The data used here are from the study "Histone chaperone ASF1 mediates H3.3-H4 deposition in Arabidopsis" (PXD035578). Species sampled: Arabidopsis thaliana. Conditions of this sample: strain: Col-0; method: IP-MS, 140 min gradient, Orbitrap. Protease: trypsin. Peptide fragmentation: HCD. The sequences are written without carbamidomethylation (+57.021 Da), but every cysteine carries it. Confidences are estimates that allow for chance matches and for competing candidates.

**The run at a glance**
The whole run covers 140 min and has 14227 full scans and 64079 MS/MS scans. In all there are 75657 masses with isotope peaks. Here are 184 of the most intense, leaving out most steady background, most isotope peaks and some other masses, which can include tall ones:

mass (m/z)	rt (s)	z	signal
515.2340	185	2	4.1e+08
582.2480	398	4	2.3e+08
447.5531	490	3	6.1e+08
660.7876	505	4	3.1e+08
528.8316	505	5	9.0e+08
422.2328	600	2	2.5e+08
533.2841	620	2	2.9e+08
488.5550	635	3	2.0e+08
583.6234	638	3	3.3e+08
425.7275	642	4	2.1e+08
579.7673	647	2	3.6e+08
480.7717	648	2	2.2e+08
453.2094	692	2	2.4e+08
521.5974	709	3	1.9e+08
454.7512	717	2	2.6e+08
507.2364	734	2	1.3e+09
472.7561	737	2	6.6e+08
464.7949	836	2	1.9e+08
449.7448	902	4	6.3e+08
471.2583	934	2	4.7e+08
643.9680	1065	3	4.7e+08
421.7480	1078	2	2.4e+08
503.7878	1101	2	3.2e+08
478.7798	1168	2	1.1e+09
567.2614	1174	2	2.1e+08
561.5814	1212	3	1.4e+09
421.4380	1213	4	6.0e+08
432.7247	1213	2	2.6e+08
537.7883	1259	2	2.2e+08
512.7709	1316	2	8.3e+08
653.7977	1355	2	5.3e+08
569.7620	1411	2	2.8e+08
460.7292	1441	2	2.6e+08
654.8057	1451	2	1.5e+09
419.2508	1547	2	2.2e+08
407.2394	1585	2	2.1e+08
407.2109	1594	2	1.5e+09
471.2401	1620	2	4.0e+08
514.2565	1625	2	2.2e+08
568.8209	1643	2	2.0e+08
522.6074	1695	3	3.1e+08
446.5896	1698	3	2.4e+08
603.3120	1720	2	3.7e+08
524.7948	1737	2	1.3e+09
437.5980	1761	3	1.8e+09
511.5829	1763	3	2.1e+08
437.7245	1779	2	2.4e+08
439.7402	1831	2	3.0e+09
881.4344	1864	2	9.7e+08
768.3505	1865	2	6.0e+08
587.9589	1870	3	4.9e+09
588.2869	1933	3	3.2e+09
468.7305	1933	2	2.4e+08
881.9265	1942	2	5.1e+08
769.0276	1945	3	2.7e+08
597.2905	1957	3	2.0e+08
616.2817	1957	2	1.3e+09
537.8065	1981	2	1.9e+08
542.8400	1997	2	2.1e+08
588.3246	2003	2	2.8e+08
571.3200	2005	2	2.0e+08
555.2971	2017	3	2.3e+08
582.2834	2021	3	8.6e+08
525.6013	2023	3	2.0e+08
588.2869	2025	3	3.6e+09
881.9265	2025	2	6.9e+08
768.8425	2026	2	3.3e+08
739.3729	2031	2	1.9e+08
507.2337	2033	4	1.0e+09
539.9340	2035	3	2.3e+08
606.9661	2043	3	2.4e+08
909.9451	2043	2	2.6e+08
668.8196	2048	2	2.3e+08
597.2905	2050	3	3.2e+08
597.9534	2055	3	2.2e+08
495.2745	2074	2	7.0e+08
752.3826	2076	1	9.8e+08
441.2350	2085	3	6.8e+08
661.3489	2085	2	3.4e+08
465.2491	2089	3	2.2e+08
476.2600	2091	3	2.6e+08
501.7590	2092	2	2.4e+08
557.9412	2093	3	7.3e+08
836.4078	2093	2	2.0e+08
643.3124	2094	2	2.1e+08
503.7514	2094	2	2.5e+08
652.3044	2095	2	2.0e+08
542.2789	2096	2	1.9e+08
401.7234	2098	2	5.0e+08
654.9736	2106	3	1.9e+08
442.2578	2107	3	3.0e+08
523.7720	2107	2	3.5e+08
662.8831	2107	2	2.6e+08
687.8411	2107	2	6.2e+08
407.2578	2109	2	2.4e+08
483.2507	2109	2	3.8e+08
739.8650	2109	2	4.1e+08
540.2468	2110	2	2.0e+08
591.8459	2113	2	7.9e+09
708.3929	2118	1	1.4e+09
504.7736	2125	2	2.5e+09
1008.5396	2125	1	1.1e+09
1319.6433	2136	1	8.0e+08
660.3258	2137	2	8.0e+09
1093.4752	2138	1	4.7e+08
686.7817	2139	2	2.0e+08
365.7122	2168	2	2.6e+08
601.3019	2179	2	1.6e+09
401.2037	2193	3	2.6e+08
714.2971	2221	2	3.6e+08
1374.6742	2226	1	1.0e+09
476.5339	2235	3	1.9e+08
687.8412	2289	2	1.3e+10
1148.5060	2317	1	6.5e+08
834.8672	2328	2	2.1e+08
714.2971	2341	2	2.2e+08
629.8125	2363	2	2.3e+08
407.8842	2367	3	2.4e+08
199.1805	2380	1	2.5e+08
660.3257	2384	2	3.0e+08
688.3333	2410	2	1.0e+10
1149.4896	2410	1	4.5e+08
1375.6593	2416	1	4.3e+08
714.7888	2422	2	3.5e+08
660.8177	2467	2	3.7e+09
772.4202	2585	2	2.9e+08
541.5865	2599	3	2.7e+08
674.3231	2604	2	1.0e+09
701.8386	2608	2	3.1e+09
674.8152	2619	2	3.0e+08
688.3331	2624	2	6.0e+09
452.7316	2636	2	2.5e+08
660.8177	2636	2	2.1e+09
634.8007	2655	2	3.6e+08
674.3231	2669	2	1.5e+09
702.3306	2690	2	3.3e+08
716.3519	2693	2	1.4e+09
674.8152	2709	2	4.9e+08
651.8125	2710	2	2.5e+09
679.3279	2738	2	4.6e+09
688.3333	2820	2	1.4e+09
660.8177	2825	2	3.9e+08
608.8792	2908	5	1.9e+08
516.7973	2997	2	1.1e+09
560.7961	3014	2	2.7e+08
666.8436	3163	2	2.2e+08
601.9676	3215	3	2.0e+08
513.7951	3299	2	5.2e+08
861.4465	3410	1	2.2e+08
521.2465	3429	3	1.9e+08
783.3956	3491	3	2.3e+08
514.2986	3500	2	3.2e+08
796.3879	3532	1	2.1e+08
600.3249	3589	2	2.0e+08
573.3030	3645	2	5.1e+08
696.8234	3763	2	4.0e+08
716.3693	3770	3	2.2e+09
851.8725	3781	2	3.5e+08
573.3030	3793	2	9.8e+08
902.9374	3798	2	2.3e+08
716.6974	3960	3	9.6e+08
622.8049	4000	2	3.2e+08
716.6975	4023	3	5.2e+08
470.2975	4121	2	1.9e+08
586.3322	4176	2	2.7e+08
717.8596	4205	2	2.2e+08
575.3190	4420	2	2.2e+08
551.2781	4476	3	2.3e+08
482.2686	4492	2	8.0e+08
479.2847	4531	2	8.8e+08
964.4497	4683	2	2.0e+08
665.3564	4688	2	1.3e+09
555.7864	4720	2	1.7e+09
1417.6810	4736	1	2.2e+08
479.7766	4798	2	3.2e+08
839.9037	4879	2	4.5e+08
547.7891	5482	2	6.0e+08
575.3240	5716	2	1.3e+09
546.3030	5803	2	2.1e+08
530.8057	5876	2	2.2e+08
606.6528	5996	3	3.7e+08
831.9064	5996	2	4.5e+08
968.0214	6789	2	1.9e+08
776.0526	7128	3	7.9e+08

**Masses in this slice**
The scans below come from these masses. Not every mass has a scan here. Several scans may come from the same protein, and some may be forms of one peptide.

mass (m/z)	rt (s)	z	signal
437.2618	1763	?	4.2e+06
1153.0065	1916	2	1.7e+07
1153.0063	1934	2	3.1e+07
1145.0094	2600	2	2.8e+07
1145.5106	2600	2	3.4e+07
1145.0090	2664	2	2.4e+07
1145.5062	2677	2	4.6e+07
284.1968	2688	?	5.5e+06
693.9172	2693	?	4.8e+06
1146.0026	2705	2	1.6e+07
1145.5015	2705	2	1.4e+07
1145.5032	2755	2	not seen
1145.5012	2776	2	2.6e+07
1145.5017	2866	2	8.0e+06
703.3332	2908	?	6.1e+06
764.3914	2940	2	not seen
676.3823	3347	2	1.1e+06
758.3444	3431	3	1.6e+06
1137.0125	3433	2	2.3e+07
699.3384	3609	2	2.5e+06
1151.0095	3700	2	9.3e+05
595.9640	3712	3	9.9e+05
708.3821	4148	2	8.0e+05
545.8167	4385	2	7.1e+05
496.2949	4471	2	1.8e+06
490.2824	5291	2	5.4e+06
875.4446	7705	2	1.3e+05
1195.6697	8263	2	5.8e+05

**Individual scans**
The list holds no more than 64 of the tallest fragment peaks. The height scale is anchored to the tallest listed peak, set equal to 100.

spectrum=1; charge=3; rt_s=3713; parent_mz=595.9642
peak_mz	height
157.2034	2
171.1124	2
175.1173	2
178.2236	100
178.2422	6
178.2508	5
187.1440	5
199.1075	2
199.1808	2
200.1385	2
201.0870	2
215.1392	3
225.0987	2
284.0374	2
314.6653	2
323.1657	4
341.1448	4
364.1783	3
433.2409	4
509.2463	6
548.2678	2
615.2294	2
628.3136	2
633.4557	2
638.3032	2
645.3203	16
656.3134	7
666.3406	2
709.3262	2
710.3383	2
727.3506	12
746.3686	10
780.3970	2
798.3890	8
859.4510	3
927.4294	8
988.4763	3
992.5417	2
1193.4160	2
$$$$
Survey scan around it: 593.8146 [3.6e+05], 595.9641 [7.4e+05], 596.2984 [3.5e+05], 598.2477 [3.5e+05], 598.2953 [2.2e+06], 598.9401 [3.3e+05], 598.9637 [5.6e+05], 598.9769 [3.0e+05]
Annotation: b2 at 225.0987, y6++ at 323.1657, internal PDQ at 341.1448, b7++ at 364.1783, y4 at 433.2409, b5 at 509.2463, y5 at 548.2678, b6-H2O at 638.3032, y6 at 645.3203, b6 at 656.3134, b7 at 727.3506, y7 at 746.3686, b8 at 798.3890, y8 at 859.4510, b9 at 927.4294
Likeliest peptide: HSINGFAAELTPDQASK, almost certain, 99%
Source protein: Subtilisin-like protease SBT5.6 (SBT5.6, Q9FK76)

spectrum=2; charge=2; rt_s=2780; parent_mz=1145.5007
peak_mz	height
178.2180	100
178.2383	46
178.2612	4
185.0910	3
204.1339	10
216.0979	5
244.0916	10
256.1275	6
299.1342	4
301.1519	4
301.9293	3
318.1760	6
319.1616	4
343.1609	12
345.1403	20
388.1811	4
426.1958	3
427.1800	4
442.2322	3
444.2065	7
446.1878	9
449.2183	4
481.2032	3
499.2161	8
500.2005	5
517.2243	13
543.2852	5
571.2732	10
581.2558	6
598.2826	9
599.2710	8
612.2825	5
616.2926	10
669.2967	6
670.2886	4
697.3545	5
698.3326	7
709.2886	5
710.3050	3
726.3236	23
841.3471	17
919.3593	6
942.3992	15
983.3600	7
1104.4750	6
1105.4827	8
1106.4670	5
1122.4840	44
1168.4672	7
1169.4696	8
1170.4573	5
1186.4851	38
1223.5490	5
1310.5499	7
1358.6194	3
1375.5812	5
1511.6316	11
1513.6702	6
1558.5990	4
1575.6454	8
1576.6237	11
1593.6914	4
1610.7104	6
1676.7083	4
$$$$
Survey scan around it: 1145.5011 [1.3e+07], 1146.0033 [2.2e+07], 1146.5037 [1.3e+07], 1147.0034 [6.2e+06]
Annotation: y2 at 204.1339, b3-H2O at 256.1275, y3-NH3 at 301.1519, y3 at 318.1760, internal NEV at 343.1609, internal TNE at 345.1403, b4 at 388.1811, internal NEVV at 442.2322, internal TNEV at 444.2065, internal TTNE at 446.1878, y4 at 449.2183, b5-H2O at 499.2161, b5-NH3 at 500.2005, b5 at 517.2243, b6-H2O at 598.2826, b6-NH3 at 599.2710, y5 at 612.2825, b6 at 616.2926, y6 at 669.2967, b7-H2O at 697.3545, b7-NH3 at 698.3326, y7-NH3 at 709.2886, y7 at 726.3236, y8 at 841.3471, y9 at 942.3992, y11-CH4SO at 1122.4840, y11-H2O at 1168.4672, y11-NH3 at 1169.4696, y11 at 1186.4851, y15-CH4SO at 1511.6316, y15-NH3 at 1558.5990, y15 at 1575.6454, y16-CH4SO at 1610.7104
Likeliest peptide: ATTNEVVSNSTPM(+15.99)TN(+0.98)GGYMNGK, almost certain, 98%
Source protein: Biotin carboxyl carrier protein of acetyl-CoA carboxylase 2, chloroplastic (BCCP2, Q9LLC1)

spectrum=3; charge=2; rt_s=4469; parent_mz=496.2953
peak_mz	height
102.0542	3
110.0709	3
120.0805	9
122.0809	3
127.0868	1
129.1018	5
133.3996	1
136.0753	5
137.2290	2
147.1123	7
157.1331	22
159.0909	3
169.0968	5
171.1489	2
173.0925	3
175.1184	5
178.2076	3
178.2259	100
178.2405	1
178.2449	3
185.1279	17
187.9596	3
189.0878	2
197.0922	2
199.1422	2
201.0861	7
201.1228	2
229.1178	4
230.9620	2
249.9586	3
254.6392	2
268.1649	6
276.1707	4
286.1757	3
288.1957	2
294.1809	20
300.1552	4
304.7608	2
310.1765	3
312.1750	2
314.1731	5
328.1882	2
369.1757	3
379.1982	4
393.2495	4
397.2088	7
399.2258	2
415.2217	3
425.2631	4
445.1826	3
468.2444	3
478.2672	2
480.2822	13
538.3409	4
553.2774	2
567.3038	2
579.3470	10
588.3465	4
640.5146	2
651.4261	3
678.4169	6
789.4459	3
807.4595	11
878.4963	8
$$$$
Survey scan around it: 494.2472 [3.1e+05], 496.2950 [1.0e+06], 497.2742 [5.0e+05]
Annotation: E immonium at 102.0542, F immonium at 120.0805, y1-H2O at 129.1018, y1 at 147.1123, a2 at 157.1331, b2 at 185.1279, y2-H2O at 276.1707, a3 at 286.1757, y2 at 294.1809, internal AEV at 300.1552, internal EVV-H2O at 310.1765, b3 at 314.1731, internal EVV at 328.1882, y3 at 393.2495, internal AEVV at 399.2258, y4 at 480.2822, y5 at 579.3470, y6 at 678.4169, y7-H2O at 789.4459, y7 at 807.4595, y8 at 878.4963
Likeliest peptide: LAEVVSVFK, almost certain, 99%
Source protein: Subtilisin-like protease SBT5.6 (SBT5.6, Q9FK76)

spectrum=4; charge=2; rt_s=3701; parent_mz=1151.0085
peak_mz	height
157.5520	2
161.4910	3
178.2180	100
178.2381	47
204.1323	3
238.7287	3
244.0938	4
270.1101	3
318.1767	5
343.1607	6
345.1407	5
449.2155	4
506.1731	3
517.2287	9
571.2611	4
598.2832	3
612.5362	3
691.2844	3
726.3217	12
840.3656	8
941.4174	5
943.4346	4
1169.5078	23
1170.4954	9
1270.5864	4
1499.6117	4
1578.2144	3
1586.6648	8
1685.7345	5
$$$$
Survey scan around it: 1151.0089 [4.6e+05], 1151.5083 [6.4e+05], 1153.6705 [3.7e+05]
Compared with scan 2, the neutral mass is about 11.02 Da heavier. Recurring here: that scan's b5, y2, y3, y4 and y7. Moved by the same mass: scan 2's y15 to 1586.6648.
Annotation: y2 at 204.1323, y3 at 318.1767, internal NEV at 343.1607, internal TNE at 345.1407, y4 at 449.2155, b5 at 517.2287, b6-H2O at 598.2832, y7 at 726.3217, y8 at 840.3656, y9 at 941.4174, y11 at 1169.5078, y14 at 1499.6117, y15 at 1586.6648, y16 at 1685.7345
Likeliest peptide: ATTNEVVSNS(+27.99)TPMTNGGYMNGK, about even, 60%; or ATTNEVVSNST(+27.99)PMTNGGYMNGK, less likely, 20%; or ATTNEVVS(+27.99)NSTPMTNGGYMNGK, less likely, 10%
The site of the modification is ambiguous.
Source protein: Biotin carboxyl carrier protein of acetyl-CoA carboxylase 2, chloroplastic (BCCP2, Q9LLC1)

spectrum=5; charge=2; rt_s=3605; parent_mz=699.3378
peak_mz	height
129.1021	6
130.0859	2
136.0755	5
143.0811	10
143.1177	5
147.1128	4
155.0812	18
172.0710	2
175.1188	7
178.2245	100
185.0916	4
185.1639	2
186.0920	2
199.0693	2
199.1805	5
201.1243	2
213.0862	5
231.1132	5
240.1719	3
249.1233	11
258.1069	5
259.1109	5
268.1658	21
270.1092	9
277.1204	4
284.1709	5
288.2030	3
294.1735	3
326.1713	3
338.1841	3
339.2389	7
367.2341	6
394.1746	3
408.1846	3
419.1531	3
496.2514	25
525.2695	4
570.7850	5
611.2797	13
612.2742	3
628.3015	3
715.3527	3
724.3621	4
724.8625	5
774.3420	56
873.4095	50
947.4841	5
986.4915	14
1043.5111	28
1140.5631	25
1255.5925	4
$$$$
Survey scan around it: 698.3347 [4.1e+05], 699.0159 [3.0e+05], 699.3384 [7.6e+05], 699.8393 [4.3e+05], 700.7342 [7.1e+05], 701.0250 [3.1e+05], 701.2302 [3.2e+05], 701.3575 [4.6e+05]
Annotation: Y immonium at 136.0755, b2 at 143.0811, internal PG at 155.0812, y1 at 175.1188, internal DP-CO at 185.0916, internal DP at 213.0862, b3 at 258.1069, internal PGL at 268.1658, internal DPG at 270.1092, y2 at 338.1841, internal PGLV at 367.2341, b5-H2O at 394.1746, y3-NH3 at 408.1846, y4 at 496.2514, b6 at 525.2695, y10++ at 570.7850, y5 at 611.2797, y11++ at 628.3015, y6 at 774.3420, y7 at 873.4095, y8 at 986.4915, y9 at 1043.5111, y10 at 1140.5631, y11 at 1255.5925
Likeliest peptide: AADPGLVYDASYR, almost certain, 99%
Source protein: Subtilisin-like protease SBT5.6 (SBT5.6, Q9FK76)

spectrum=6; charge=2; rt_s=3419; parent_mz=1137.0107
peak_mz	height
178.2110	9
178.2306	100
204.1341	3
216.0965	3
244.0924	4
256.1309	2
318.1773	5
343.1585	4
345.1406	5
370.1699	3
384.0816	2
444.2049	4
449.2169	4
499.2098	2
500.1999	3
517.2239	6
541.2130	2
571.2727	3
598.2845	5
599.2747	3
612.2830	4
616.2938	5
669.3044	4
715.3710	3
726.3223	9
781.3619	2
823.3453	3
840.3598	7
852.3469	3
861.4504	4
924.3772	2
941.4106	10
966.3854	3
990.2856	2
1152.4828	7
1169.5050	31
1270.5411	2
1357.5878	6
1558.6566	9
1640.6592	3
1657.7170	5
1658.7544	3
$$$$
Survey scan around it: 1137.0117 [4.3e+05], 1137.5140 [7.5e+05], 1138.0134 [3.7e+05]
Relative to scan 2, the neutral mass is about 16.98 Da lighter. Recurring here: that scan's b5, b6, y2, y3, y4, y5, y6 and y7. Moved by the same mass: scan 2's y11 to 1169.5050, y15 to 1558.6566.
Annotation: y2 at 204.1341, internal TN at 216.0965, internal NE at 244.0924, b3-H2O at 256.1309, y3 at 318.1773, internal NEV at 343.1585, internal TNE at 345.1406, b4-H2O at 370.1699, internal TNEV at 444.2049, y4 at 449.2169, b5-H2O at 499.2098, b5-NH3 at 500.1999, b5 at 517.2239, b6-H2O at 598.2845, b6-NH3 at 599.2747, y5 at 612.2830, b6 at 616.2938, y6 at 669.3044, b7 at 715.3710, y7 at 726.3223, y8-NH3 at 823.3453, y8 at 840.3598, y9-NH3 at 924.3772, y9 at 941.4106, y11-NH3 at 1152.4828, y11 at 1169.5050, y12 at 1270.5411, y13 at 1357.5878, y15 at 1558.6566, y16 at 1657.7170
Likeliest peptide: ATTNEVVSNSTPMTNGGYMNGK, almost certain, 99%
Source protein: Biotin carboxyl carrier protein of acetyl-CoA carboxylase 2, chloroplastic (BCCP2, Q9LLC1)

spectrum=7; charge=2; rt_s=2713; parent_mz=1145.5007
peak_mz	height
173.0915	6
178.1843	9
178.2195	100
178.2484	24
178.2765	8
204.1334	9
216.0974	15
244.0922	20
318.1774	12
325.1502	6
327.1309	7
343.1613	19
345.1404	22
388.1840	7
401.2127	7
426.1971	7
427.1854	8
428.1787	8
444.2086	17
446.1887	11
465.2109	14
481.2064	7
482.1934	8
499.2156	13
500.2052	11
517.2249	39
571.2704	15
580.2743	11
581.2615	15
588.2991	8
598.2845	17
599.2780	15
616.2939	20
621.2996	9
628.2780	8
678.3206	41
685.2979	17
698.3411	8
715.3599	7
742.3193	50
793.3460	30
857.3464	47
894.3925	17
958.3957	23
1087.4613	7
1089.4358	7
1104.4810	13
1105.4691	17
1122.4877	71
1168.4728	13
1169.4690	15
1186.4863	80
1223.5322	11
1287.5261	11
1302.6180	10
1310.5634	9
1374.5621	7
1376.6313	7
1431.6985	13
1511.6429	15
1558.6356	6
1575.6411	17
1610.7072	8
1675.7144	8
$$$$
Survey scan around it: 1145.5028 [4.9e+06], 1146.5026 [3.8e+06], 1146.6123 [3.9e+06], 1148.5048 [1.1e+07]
Same precursor as scan 2. A modification may sit on another residue here, which would move the fragments between the two sites. Recurring here: that scan's b4, b5, b6, y2, y3, y11 and y15.
Annotation: b2 at 173.0915, y2 at 204.1334, internal TN at 216.0974, internal NE at 244.0922, y3 at 318.1774, internal NEV-H2O at 325.1502, internal TNE-H2O at 327.1309, internal NEV at 343.1613, internal TNE at 345.1404, b4 at 388.1840, y4-CH4SO at 401.2127, internal TNEV at 444.2086, internal TTNE at 446.1887, y4 at 465.2109, b5-H2O at 499.2156, b5-NH3 at 500.2052, b5 at 517.2249, a6 at 588.2991, b6-H2O at 598.2845, b6 at 616.2939, y6-CH4SO at 621.2996, y5 at 628.2780, y7-CH4SO at 678.3206, y6 at 685.2979, b7-NH3 at 698.3411, b7 at 715.3599, y7 at 742.3193, y8-CH4SO at 793.3460, y8 at 857.3464, y9-CH4SO at 894.3925, y9 at 958.3957, y10 at 1089.4358, y11-CH4SO at 1122.4877, y11-H2O at 1168.4728, y11-NH3 at 1169.4690, y11 at 1186.4863, y12-CH4SO at 1223.5322, y12 at 1287.5261, y13-CH4SO at 1310.5634, y13 at 1374.5621, y15-CH4SO at 1511.6429, y15 at 1575.6411, y16-CH4SO at 1610.7072
Likeliest peptide: ATTNEVVSNSTPMTN(+0.98)GGYM(+15.99)NGK, almost certain, 99%
Source protein: Biotin carboxyl carrier protein of acetyl-CoA carboxylase 2, chloroplastic (BCCP2, Q9LLC1)

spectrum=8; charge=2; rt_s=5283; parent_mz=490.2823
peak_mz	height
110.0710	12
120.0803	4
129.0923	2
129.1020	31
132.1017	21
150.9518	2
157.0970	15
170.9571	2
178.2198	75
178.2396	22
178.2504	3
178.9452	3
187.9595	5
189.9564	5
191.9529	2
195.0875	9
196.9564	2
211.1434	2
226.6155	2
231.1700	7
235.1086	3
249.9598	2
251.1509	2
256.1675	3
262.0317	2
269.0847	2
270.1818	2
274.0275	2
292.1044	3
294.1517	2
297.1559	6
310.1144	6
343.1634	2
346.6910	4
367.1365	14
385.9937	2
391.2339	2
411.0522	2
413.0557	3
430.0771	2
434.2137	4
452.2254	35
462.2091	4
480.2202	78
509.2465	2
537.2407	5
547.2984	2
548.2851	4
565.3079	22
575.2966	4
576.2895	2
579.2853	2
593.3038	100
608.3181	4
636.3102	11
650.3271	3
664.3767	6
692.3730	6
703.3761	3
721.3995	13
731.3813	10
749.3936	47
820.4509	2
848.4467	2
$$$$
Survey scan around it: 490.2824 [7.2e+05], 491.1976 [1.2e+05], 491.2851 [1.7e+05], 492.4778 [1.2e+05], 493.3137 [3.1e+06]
Annotation: H immonium at 110.0710, internal VG-CO at 129.1020, y1 at 132.1017, internal VG at 157.0970, b2 at 195.0875, y2 at 231.1700, internal VGV at 256.1675, y3-H2O at 270.1818, b3-H2O at 292.1044, b6++ at 297.1559, b3 at 310.1144, internal GDGI at 343.1634, b7++ at 346.6910, b4 at 367.1365, a5 at 452.2254, b5-H2O at 462.2091, b5 at 480.2202, a6 at 565.3079, b6-H2O at 575.2966, b6 at 593.3038, a7 at 664.3767, b7 at 692.3730, a8 at 721.3995, b8-H2O at 731.3813, b8 at 749.3936
Likeliest peptide: HGDGIIVGVL, almost certain, 99%
Source protein: Subtilisin-like protease SBT5.6 (SBT5.6, Q9FK76)

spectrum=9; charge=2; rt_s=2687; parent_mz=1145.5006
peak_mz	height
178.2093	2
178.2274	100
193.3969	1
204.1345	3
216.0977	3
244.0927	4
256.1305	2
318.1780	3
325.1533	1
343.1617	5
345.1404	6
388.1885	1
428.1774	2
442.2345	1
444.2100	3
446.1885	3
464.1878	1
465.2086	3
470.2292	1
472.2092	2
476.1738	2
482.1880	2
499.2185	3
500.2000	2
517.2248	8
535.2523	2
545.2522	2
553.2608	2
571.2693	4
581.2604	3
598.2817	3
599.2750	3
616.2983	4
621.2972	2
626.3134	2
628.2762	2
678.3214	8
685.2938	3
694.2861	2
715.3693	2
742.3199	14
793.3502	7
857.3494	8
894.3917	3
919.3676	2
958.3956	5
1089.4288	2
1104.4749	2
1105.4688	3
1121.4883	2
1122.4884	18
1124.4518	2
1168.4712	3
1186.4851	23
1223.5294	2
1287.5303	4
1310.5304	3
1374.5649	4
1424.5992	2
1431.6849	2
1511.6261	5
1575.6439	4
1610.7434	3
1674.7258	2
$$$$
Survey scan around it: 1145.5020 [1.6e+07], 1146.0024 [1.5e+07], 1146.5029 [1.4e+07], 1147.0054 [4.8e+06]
Same precursor as scan 2, but 2 min earlier. A modification may sit on another residue here, which would move the fragments between the two sites. The peaks in common include that scan's b4, b5, b6, y2, y3, y11 and y15.
Annotation: y2 at 204.1345, b3-H2O at 256.1305, y3 at 318.1780, internal NEV-H2O at 325.1533, internal NEV at 343.1617, internal TNE at 345.1404, b4 at 388.1885, internal TNEV at 444.2100, internal TTNE at 446.1885, y4 at 465.2086, b5-H2O at 499.2185, b5-NH3 at 500.2000, b5 at 517.2248, b6-H2O at 598.2817, b6-NH3 at 599.2750, b6 at 616.2983, y6-CH4SO at 621.2972, y5 at 628.2762, y7-CH4SO at 678.3214, y6 at 685.2938, b7 at 715.3693, y7 at 742.3199, y8-CH4SO at 793.3502, y8 at 857.3494, y9-CH4SO at 894.3917, y9 at 958.3956, y10 at 1089.4288, y11-CH4SO at 1122.4884, y11-H2O at 1168.4712, y11 at 1186.4851, y12-CH4SO at 1223.5294, y12 at 1287.5303, y13 at 1374.5649, y15 at 1575.6439, y16 at 1674.7258
Likeliest peptide: ATTNEVVSNSTPMTN(+0.98)GGYM(+15.99)NGK, almost certain, 99%
Source protein: Biotin carboxyl carrier protein of acetyl-CoA carboxylase 2, chloroplastic (BCCP2, Q9LLC1)

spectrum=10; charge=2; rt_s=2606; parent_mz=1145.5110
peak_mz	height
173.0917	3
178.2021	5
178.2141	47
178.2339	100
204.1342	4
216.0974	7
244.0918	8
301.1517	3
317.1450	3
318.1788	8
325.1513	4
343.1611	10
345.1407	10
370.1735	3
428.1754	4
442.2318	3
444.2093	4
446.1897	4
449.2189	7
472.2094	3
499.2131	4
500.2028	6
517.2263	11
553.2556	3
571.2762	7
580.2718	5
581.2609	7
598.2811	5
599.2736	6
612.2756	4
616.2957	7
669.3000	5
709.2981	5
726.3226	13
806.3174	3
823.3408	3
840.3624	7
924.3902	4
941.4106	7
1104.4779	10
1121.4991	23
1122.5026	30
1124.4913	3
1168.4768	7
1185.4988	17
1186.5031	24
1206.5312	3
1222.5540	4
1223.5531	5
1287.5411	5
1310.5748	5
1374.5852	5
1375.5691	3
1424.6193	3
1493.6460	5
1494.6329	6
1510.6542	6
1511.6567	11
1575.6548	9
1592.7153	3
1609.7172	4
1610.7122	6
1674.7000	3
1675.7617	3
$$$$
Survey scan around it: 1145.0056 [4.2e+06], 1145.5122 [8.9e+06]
Annotation: b2 at 173.0917, y2 at 204.1342, y3-NH3 at 301.1517, internal TTN at 317.1450, y3 at 318.1788, internal NEV-H2O at 325.1513, internal NEV at 343.1611, internal TNE at 345.1407, b4-H2O at 370.1735, internal NEVV at 442.2318, internal TNEV at 444.2093, internal TTNE at 446.1897, y4 at 449.2189, b5-H2O at 499.2131, b5-NH3 at 500.2028, b5 at 517.2263, b6-H2O at 598.2811, b6-NH3 at 599.2736, y5 at 612.2756, b6 at 616.2957, y6 at 669.3000, y7-NH3 at 709.2981, y7 at 726.3226, y8-NH3 at 823.3408, y8 at 840.3624, y9-NH3 at 924.3902, y9 at 941.4106, y11-CH4SO at 1121.4991, y11-CH4SO iso1 at 1122.5026, y11-NH3 at 1168.4768, y11 at 1185.4988, y11 iso1 at 1186.5031, y12-CH4SO at 1222.5540, y12-CH4SO iso1 at 1223.5531, y15-CH4SO at 1510.6542, y15-CH4SO iso1 at 1511.6567, y16-CH4SO at 1609.7172, y16-CH4SO iso1 at 1610.7122
Likeliest peptide: ATTNEVVSNSTPM(+15.99)TNGGYMNGK selected as M+1, more likely than not, 80%; or ATTNEVVSN(+0.98)STPM(+15.99)TNGGYMNGK, less likely, 15%
The extra dalton could be deamidation or an isotope peak.
Source protein: Biotin carboxyl carrier protein of acetyl-CoA carboxylase 2, chloroplastic (BCCP2, Q9LLC1)

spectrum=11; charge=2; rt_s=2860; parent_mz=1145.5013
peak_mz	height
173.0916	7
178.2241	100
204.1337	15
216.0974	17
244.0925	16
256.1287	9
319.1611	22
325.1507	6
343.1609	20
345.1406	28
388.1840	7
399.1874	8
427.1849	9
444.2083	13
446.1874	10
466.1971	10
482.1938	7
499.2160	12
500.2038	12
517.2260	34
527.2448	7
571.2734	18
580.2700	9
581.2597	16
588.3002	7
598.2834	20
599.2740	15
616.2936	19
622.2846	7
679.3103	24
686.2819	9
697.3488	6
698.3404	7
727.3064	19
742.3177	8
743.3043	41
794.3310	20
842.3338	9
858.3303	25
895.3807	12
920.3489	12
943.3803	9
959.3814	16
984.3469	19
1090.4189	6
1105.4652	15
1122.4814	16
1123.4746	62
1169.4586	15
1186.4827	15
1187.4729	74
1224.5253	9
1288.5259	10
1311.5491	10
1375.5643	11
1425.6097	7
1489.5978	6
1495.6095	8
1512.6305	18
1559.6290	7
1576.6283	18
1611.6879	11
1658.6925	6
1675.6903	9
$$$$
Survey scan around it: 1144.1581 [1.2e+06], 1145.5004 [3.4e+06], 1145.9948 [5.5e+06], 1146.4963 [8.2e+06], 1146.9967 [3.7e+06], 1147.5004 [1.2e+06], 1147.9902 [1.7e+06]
The same precursor as scan 2. A modification may sit on another residue here, which would move the fragments between the two sites. Recurring here: scan 2's b4, b5, b6, y2 and y11.
Annotation: b2 at 173.0916, y2 at 204.1337, b3-H2O at 256.1287, y3 at 319.1611, internal NEV-H2O at 325.1507, internal NEV at 343.1609, internal TNE at 345.1406, b4 at 388.1840, internal TNEV at 444.2083, internal TTNE at 446.1874, y4 at 466.1971, b5-H2O at 499.2160, b5-NH3 at 500.2038, b5 at 517.2260, a6 at 588.3002, b6-H2O at 598.2834, b6 at 616.2936, y6-CH4SO at 622.2846, y6 at 686.2819, b7-H2O at 697.3488, b7-NH3 at 698.3404, y7 at 743.3043, y11-CH4SO at 1122.4814, y11-NH3 at 1169.4586, y11 at 1186.4827
Likeliest peptide: ATTNEVVSNSTPMTNGGYM(+15.99)N(+0.98)GK, highly likely, 90%
Source protein: Biotin carboxyl carrier protein of acetyl-CoA carboxylase 2, chloroplastic (BCCP2, Q9LLC1)

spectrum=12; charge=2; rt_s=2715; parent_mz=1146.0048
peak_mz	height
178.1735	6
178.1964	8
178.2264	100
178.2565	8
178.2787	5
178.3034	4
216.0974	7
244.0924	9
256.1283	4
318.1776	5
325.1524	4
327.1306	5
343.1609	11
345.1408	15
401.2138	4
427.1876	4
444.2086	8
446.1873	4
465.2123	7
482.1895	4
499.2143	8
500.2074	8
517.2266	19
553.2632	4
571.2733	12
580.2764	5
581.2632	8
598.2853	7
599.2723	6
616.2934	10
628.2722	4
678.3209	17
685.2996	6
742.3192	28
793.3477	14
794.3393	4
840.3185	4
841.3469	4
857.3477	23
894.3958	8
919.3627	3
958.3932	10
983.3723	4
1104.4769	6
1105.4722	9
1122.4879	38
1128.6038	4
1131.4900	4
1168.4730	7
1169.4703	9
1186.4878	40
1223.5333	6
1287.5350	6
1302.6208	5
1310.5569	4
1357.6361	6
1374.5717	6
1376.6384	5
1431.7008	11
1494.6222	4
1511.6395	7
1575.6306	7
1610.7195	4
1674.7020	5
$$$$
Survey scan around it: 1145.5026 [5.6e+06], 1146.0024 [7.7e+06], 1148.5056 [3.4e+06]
Annotation: b3-H2O at 256.1283, y3 at 318.1776, internal NEV-H2O at 325.1524, internal TNE-H2O at 327.1306, internal NEV at 343.1609, internal TNE at 345.1408, y4-CH4SO at 401.2138, internal TNEV at 444.2086, internal TTNE at 446.1873, y4 at 465.2123, b5-H2O at 499.2143, b5 at 517.2266, b6-H2O at 598.2853, b6-NH3 at 599.2723, b6 at 616.2934, y5 at 628.2722, y7-CH4SO at 678.3209, y6 at 685.2996, y7 at 742.3192, y8-CH4SO at 793.3477, y8-NH3 at 840.3185, y8 at 857.3477, y9-CH4SO at 894.3958, y9 at 958.3932, y11-CH4SO at 1122.4879, y11-H2O at 1168.4730, y11-NH3 at 1169.4703, y11 at 1186.4878, y12-CH4SO at 1223.5333, y12 at 1287.5350, y13 at 1374.5717, y15-CH4SO at 1511.6395, y15 at 1575.6306, y16-CH4SO at 1610.7195, y16 at 1674.7020
Likeliest peptide: ATTNEVVSNSTPMTN(+0.98)GGYM(+15.99)NGK selected as M+1, highly likely, 90%
Source protein: Biotin carboxyl carrier protein of acetyl-CoA carboxylase 2, chloroplastic (BCCP2, Q9LLC1)

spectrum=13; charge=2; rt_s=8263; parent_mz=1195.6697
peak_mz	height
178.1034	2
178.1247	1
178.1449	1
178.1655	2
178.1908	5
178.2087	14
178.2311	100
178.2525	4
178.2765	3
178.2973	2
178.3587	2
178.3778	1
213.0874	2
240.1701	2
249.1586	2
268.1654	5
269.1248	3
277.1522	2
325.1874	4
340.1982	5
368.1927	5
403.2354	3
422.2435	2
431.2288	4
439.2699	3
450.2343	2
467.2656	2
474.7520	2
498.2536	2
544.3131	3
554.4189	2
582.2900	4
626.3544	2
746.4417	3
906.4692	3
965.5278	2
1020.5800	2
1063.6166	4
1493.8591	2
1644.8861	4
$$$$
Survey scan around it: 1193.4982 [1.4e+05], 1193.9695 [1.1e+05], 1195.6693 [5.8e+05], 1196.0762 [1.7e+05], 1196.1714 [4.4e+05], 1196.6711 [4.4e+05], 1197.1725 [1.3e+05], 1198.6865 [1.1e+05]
Annotation: b3 at 269.1248, a4 at 340.1982, b4 at 368.1927, a5 at 439.2699, b5-NH3 at 450.2343, b5 at 467.2656, b6 at 582.2900, y7 at 746.4417, b9 at 906.4692, b16 at 1644.8861
Likeliest peptide: GPNVVDPNILKPDITAPGLYILA, highly likely, 90%
Source protein: Subtilisin-like protease SBT5.6 (SBT5.6, Q9FK76)

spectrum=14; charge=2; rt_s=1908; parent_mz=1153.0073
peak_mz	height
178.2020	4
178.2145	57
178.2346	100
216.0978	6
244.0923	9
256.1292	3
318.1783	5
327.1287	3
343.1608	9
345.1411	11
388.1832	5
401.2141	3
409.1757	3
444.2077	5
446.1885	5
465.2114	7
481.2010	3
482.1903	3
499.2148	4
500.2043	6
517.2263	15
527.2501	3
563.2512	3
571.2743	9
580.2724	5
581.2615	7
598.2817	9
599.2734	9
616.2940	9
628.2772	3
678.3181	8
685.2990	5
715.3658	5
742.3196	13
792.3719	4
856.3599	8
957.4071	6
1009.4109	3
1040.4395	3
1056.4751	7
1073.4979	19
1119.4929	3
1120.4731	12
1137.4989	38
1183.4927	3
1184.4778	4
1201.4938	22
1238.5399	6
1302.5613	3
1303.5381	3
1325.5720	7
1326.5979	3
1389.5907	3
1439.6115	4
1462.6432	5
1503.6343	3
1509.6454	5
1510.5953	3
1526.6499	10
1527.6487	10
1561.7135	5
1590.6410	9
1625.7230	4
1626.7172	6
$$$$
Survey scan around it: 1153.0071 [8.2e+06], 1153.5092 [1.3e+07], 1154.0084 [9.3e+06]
Relative to scan 11, this peptide measures about 15.01 Da heavier. Shared peaks include that scan's b4, b5 and b6. Shifted by that mass: that scan's y11 to 1201.4938.
Annotation: b3-H2O at 256.1292, y3 at 318.1783, internal TNE-H2O at 327.1287, internal NEV at 343.1608, internal TNE at 345.1411, b4 at 388.1832, y4-CH4SO at 401.2141, internal TNEV at 444.2077, internal TTNE at 446.1885, y4 at 465.2114, b5-H2O at 499.2148, b5-NH3 at 500.2043, b5 at 517.2263, b6-H2O at 598.2817, b6-NH3 at 599.2734, b6 at 616.2940, y5 at 628.2772, y7-CH4SO at 678.3181, y6 at 685.2990, b7 at 715.3658, y7 at 742.3196, y8 at 856.3599, y9 at 957.4071, y11-CH4SO at 1137.4989, y11-H2O at 1183.4927, y11-NH3 at 1184.4778, y11 at 1201.4938, y12 at 1302.5613, y13 at 1389.5907, y14 at 1503.6343, y15-CH4SO at 1526.6499, y15-CH4SO iso1 at 1527.6487, y15 at 1590.6410, y16-CH4SO at 1625.7230, y16-CH4SO iso1 at 1626.7172
Likeliest peptide: ATTNEVVSNSTPM(+15.99)TNGGYM(+15.99)NGK, almost certain, 99%
Source protein: Biotin carboxyl carrier protein of acetyl-CoA carboxylase 2, chloroplastic (BCCP2, Q9LLC1)

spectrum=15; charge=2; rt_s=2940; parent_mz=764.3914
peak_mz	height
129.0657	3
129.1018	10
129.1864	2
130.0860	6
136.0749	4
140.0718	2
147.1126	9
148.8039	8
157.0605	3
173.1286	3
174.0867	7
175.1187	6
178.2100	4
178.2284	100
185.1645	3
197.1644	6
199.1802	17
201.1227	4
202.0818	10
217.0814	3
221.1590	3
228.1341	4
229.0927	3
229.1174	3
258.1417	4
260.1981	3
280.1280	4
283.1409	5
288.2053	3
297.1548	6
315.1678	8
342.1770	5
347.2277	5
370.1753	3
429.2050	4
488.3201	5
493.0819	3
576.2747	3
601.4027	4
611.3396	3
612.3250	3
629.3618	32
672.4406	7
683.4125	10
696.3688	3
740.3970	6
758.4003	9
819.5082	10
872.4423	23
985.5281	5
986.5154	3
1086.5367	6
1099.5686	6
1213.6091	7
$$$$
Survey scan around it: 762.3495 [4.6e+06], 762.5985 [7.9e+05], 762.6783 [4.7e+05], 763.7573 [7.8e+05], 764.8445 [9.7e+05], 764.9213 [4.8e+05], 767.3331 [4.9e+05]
Annotation: y1-H2O at 129.1018, y1-NH3 at 130.0860, y1 at 147.1126, a2 at 174.0867, b2 at 202.0818, y2 at 260.1981, internal PAN at 283.1409, b3-H2O at 297.1548, b3 at 315.1678, internal LNN at 342.1770, y3 at 347.2277, b4 at 429.2050, y6-NH3 at 612.3250, y6 at 629.3618, y7-H2O at 740.3970, y7 at 758.4003, y8 at 872.4423, y9 at 985.5281, y10 at 1099.5686, y11 at 1213.6091
Likeliest peptide: NSLNNLNEPANSLK, almost certain, 99%
Source protein: Ubiquitin carboxyl-terminal hydrolase 23 (UBP23, Q9FPS4)

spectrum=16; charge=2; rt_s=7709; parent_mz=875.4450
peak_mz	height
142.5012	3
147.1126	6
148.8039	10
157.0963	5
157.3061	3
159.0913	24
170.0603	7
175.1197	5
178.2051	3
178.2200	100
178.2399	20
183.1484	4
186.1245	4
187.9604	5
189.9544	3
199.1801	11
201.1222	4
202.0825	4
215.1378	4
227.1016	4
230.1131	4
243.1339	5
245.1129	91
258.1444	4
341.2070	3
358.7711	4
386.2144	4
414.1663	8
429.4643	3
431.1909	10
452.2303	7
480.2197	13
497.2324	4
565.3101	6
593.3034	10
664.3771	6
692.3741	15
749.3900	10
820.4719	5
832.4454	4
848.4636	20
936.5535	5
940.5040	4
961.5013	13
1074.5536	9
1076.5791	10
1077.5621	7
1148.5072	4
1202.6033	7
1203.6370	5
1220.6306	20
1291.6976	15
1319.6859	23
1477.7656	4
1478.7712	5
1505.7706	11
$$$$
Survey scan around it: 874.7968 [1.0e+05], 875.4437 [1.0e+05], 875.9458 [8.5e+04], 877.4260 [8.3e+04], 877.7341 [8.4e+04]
Relative to scan 8, this peptide measures about 770.33 Da heavier. Shared peaks include scan 8's b5, b6, b7 and b8.
Annotation: internal VG at 157.0963, W immonium at 159.0913, y2-H2O at 227.1016, y2 at 245.1129, y3 at 431.1909, b5 at 480.2197, a6 at 565.3101, b6 at 593.3034, a7 at 664.3771, b7 at 692.3741, b8 at 749.3900, a9 at 820.4719, b9 at 848.4636, b11 at 1076.5791, b13-H2O at 1202.6033, b13 at 1220.6306, a14 at 1291.6976, b14 at 1319.6859, b15 at 1505.7706
Likeliest peptide: HGDGIIVGVLDSGVWPE, almost certain, 99%
Source protein: Subtilisin-like protease SBT5.6 (SBT5.6, Q9FK76)

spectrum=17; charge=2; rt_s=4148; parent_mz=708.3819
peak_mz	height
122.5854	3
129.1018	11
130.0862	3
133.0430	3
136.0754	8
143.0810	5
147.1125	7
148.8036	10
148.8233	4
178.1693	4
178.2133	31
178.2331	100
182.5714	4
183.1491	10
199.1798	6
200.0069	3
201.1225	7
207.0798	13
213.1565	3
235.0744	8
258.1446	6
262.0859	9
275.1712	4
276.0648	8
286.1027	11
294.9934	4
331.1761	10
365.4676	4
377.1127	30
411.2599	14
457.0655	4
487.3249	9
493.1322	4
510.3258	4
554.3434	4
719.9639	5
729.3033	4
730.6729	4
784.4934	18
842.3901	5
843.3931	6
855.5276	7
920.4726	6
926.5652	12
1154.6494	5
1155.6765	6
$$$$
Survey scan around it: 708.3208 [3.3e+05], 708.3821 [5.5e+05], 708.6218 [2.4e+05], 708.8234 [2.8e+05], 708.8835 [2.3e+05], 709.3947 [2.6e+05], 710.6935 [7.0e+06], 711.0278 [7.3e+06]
Annotation: y1-H2O at 129.1018, y1-NH3 at 130.0862, C(cam) immonium at 133.0430, y1 at 147.1125, y2-NH3 at 258.1446, b2 at 262.0859, y2 at 275.1712, b3 at 377.1127, internal PTVL at 411.2599, y4 at 487.3249, internal PTVLV at 510.3258, y7 at 784.4934, y8 at 855.5276, y9 at 926.5652
Likeliest peptide: TCDLAAPTVLVQK, almost certain, 99%
Source protein: Ubiquitin carboxyl-terminal hydrolase 23 (UBP23, Q9FPS4)

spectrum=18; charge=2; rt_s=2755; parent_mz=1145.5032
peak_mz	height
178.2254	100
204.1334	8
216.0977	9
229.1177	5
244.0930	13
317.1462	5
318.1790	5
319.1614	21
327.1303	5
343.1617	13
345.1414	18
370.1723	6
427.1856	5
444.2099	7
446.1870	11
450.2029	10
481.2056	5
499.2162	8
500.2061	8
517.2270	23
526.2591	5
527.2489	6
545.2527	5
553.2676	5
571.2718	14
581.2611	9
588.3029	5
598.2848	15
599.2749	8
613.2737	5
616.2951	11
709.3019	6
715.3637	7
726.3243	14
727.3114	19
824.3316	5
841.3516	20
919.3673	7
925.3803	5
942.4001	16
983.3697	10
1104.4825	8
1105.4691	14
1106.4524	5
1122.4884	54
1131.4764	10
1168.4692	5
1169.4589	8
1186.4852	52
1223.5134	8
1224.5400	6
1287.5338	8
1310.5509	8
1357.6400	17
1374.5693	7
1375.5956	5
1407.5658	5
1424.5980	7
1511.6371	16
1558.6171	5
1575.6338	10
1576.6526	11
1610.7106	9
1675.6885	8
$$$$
The same precursor as scan 11, but 2 min earlier. A modification may sit on another residue here, which would move the fragments between the two sites. The peaks in common include scan 11's b5, b6, y2, y3 and y11.
Annotation: y2 at 204.1334, internal TTN at 317.1462, y3 at 319.1614, internal TNE-H2O at 327.1303, internal NEV at 343.1617, internal TNE at 345.1414, b4-H2O at 370.1723, internal TNEV at 444.2099, internal TTNE at 446.1870, y4 at 450.2029, b5-H2O at 499.2162, b5 at 517.2270, a6 at 588.3029, b6-H2O at 598.2848, b6 at 616.2951, b7 at 715.3637, y7 at 727.3114, y8-NH3 at 824.3316, y8 at 841.3516, y9-NH3 at 925.3803, y9 at 942.4001, y11-CH4SO at 1122.4884, y11-H2O at 1168.4692, y11-NH3 at 1169.4589, y11 at 1186.4852, y12 at 1287.5338, y13 at 1374.5693, y15-CH4SO at 1511.6371, y15-NH3 at 1558.6171, y15 at 1575.6338, y16-CH4SO at 1610.7106
Likeliest peptide: ATTNEVVSNSTPM(+15.99)TNGGYMN(+0.98)GK, highly likely, 95%
Source protein: Biotin carboxyl carrier protein of acetyl-CoA carboxylase 2, chloroplastic (BCCP2, Q9LLC1)

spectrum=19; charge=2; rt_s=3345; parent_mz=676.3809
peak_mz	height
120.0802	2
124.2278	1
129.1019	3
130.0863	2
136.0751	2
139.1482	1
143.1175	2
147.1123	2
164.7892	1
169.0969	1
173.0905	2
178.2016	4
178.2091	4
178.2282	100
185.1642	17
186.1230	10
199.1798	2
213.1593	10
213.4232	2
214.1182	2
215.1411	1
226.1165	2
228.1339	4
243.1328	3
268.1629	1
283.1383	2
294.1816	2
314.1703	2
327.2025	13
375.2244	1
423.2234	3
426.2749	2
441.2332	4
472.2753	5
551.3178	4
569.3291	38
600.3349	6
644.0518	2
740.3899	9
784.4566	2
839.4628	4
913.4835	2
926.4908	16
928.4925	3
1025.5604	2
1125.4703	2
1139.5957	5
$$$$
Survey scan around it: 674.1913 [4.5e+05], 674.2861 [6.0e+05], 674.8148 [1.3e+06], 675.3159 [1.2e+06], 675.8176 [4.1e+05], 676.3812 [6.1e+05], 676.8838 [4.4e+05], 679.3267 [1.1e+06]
Annotation: y1-H2O at 129.1019, y1-NH3 at 130.0863, y1 at 147.1123, a2 at 185.1642, internal NV-CO at 186.1230, b2 at 213.1593, internal NV at 214.1182, internal IN at 228.1339, internal PPV at 294.1816, b3 at 327.2025, y3 at 375.2244, internal PPVE at 423.2234, b4 at 426.2749, y4 at 472.2753, y5-H2O at 551.3178, y5 at 569.3291, y7 at 740.3899, y8 at 839.4628, y9 at 926.4908, y10 at 1025.5604, y11 at 1139.5957
Likeliest peptide: VINVSVGNPPVEK, almost certain, 99%
Source protein: Ubiquitin carboxyl-terminal hydrolase 23 (UBP23, Q9FPS4)

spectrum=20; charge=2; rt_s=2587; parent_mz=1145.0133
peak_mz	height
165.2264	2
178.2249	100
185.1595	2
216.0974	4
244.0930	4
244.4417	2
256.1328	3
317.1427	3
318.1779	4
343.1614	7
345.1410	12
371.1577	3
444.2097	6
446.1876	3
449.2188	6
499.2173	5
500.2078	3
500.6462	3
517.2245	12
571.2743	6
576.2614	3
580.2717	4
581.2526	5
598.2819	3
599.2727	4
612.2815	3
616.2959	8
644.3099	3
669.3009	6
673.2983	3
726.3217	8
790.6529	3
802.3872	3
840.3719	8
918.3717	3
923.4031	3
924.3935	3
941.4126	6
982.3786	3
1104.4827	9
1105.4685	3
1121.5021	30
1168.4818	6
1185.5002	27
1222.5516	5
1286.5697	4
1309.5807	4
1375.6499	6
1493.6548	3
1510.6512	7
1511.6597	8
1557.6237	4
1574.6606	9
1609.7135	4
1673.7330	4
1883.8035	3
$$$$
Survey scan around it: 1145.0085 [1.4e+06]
Against scan 14, the neutral mass is about 15.99 Da lighter. Shared peaks include scan 14's b5, b6 and y3. Shifted by that mass: scan 14's y4 to 449.2188, y5 to 612.2815, y6 to 669.3009, y7 to 726.3217, y8 to 840.3719.
Annotation: b3-H2O at 256.1328, y3 at 318.1779, internal NEV at 343.1614, internal TNE at 345.1410, b4-NH3 at 371.1577, internal TNEV at 444.2097, internal TTNE at 446.1876, y4 at 449.2188, b5-H2O at 499.2173, b5-NH3 at 500.2078, b5 at 517.2245, b6-H2O at 598.2819, b6-NH3 at 599.2727, y5 at 612.2815, b6 at 616.2959, y6 at 669.3009, y7 at 726.3217, b8 at 802.3872, y8 at 840.3719, y9-H2O at 923.4031, y9-NH3 at 924.3935, y9 at 941.4126, y11-CH4SO at 1121.5021, y11-NH3 at 1168.4818, y11 at 1185.5002, y12-CH4SO at 1222.5516, y12 at 1286.5697, y13-CH4SO at 1309.5807, y15-CH4SO at 1510.6512, y15-CH4SO iso1 at 1511.6597, y15-NH3 at 1557.6237, y15 at 1574.6606, y16 at 1673.7330, y18-H2O at 1883.8035
Likeliest peptide: ATTNEVVSNSTPM(+15.99)TNGGYMNGK, almost certain, 99%
Source protein: Biotin carboxyl carrier protein of acetyl-CoA carboxylase 2, chloroplastic (BCCP2, Q9LLC1)

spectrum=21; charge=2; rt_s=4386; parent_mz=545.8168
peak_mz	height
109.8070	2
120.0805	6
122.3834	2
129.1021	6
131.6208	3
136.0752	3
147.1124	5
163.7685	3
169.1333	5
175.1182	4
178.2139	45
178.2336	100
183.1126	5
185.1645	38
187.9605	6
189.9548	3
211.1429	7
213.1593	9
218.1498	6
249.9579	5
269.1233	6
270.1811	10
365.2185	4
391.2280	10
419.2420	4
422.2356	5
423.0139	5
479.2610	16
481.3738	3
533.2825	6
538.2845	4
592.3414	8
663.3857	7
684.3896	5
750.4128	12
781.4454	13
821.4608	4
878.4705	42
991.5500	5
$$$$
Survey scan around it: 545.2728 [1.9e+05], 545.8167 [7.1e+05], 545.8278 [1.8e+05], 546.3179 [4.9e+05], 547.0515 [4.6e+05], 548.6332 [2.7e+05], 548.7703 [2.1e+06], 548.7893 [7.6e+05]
Annotation: F immonium at 120.0805, y1-H2O at 129.1021, y1 at 147.1124, a2 at 185.1645, b2 at 213.1593, y2 at 218.1498, b3 at 270.1811, y3 at 365.2185, y4 at 422.2356, y5 at 479.2610, y6 at 592.3414, y7 at 663.3857, y8 at 750.4128, y10 at 878.4705, y11 at 991.5500
Likeliest peptide: VLGASALGGFAK, almost certain, 99%
Source protein: Subtilisin-like protease SBT5.6 (SBT5.6, Q9FK76)

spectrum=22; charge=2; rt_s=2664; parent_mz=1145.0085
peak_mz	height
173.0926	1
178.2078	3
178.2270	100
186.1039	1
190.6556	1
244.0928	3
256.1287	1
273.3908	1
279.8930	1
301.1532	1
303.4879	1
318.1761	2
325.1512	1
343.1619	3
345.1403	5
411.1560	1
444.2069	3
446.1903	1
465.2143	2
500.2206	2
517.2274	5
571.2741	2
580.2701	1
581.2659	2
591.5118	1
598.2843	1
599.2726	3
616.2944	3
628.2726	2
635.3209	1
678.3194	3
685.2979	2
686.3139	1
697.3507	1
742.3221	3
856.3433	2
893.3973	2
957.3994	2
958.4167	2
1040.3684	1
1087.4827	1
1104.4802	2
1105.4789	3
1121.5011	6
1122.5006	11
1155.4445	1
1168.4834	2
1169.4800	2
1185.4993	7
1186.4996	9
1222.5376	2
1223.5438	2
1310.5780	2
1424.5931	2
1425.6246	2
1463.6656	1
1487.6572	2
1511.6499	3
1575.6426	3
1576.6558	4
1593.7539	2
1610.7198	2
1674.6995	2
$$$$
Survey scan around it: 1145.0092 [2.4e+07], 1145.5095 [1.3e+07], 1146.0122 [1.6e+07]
The same precursor as scan 20. A modification may sit on another residue here, which would move the fragments between the two sites. Recurring here: that scan's b5, b6, y3 and y11.
Annotation: b2 at 173.0926, b3-H2O at 256.1287, y3-NH3 at 301.1532, y3 at 318.1761, y4 at 465.2143, b5 at 517.2274, b6-H2O at 598.2843, b6-NH3 at 599.2726, b6 at 616.2944, y5 at 628.2726, y7-CH4SO at 678.3194, y6 at 685.2979, b7-H2O at 697.3507, y7 at 742.3221, y9 at 957.3994, b11-NH3 at 1087.4827, y11-CH4SO at 1121.5011, y11-NH3 at 1168.4834, y11-NH3 iso1 at 1169.4800, y11 at 1185.4993, y11 iso1 at 1186.4996
Likeliest peptide: ATTNEVVSNSTPMTNGGYM(+15.99)NGK, highly likely, 90%
Source protein: Biotin carboxyl carrier protein of acetyl-CoA carboxylase 2, chloroplastic (BCCP2, Q9LLC1)

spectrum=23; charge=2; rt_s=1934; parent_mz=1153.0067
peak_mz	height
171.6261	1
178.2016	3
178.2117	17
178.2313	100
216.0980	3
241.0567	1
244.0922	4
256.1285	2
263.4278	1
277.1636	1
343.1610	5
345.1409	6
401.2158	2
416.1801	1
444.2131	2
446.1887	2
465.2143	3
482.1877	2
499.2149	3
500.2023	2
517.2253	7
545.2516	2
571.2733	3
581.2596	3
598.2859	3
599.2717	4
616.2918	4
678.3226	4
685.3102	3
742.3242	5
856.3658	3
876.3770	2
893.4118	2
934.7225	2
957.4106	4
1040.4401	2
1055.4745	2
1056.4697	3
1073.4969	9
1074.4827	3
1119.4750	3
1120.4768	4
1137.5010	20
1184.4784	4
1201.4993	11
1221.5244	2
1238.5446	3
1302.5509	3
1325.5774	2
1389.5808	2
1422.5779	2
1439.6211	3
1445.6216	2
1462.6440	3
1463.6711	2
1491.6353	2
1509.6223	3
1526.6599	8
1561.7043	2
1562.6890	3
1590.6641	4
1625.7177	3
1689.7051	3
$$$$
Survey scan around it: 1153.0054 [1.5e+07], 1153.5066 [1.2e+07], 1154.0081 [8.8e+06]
Same precursor as scan 14 and at about the same time. Shared peaks include that scan's y6, y7, y8, y9, y11, y12, y13 and y15.
Annotation: b3-H2O at 256.1285, internal NEV at 343.1610, internal TNE at 345.1409, y4-CH4SO at 401.2158, internal TNEV at 444.2131, internal TTNE at 446.1887, y4 at 465.2143, b5-H2O at 499.2149, b5-NH3 at 500.2023, b5 at 517.2253, b6-H2O at 598.2859, b6-NH3 at 599.2717, b6 at 616.2918, y7-CH4SO at 678.3226, y6 at 685.3102, y7 at 742.3242, y8 at 856.3658, y9-CH4SO at 893.4118, y9 at 957.4106, y11-CH4SO at 1137.5010, y11-NH3 at 1184.4784, y11 at 1201.4993, y12-CH4SO at 1238.5446, y12 at 1302.5509, y13-CH4SO at 1325.5774, y13 at 1389.5808, y14-CH4SO at 1439.6211, y15-CH4SO at 1526.6599, y15 at 1590.6641, y16-CH4SO at 1625.7177, y16 at 1689.7051
Likeliest peptide: ATTNEVVSNSTPM(+15.99)TNGGYM(+15.99)NGK, almost certain, 99%
Source protein: Biotin carboxyl carrier protein of acetyl-CoA carboxylase 2, chloroplastic (BCCP2, Q9LLC1)

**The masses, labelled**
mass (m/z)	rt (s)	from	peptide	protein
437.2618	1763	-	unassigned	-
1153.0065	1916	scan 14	ATTNEVVSNSTPM(+15.99)TNGGYM(+15.99)NGK	BCCP2
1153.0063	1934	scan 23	ATTNEVVSNSTPM(+15.99)TNGGYM(+15.99)NGK	BCCP2
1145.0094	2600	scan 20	ATTNEVVSNSTPM(+15.99)TNGGYMNGK	BCCP2
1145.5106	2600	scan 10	ATTNEVVSNSTPM(+15.99)TNGGYMNGK selected as M+1 (uncertain)	BCCP2
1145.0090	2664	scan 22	ATTNEVVSNSTPMTNGGYM(+15.99)NGK	BCCP2
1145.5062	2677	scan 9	ATTNEVVSNSTPMTN(+0.98)GGYM(+15.99)NGK	BCCP2
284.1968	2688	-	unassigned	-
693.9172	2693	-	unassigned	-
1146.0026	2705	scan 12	ATTNEVVSNSTPMTN(+0.98)GGYM(+15.99)NGK selected as M+1	BCCP2
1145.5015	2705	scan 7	ATTNEVVSNSTPMTN(+0.98)GGYM(+15.99)NGK	BCCP2
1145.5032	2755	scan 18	ATTNEVVSNSTPM(+15.99)TNGGYMN(+0.98)GK	BCCP2
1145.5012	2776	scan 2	ATTNEVVSNSTPM(+15.99)TN(+0.98)GGYMNGK	BCCP2
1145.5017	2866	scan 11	ATTNEVVSNSTPMTNGGYM(+15.99)N(+0.98)GK	BCCP2
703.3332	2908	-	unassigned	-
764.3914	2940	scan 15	NSLNNLNEPANSLK	UBP23
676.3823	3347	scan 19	VINVSVGNPPVEK	UBP23
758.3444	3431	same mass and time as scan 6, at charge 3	ATTNEVVSNSTPMTNGGYMNGK	BCCP2
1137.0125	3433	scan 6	ATTNEVVSNSTPMTNGGYMNGK	BCCP2
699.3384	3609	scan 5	AADPGLVYDASYR	SBT5.6
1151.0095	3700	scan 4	ATTNEVVSNS(+27.99)TPMTNGGYMNGK (site uncertain)	BCCP2
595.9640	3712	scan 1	HSINGFAAELTPDQASK	SBT5.6
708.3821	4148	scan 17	TCDLAAPTVLVQK	UBP23
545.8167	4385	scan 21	VLGASALGGFAK	SBT5.6
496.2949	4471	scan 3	LAEVVSVFK	SBT5.6
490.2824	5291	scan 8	HGDGIIVGVL	SBT5.6
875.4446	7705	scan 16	HGDGIIVGVLDSGVWPE	SBT5.6
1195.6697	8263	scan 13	GPNVVDPNILKPDITAPGLYILA	SBT5.6

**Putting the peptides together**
- Scans 1, 3, 5, 8, 13, 16 and 21: 7 peptides of Subtilisin-like protease SBT5.6 (SBT5.6, Q9FK76). These scans cover residues 71-87, 91-99, 150-166, 248-259, 529-551 and 644-656 of its 791 residues.
- Scans 15, 17 and 19: 3 peptides of Ubiquitin carboxyl-terminal hydrolase 23 (UBP23, Q9FPS4). These scans cover residues 513-525 and 595-621 of its 859 residues.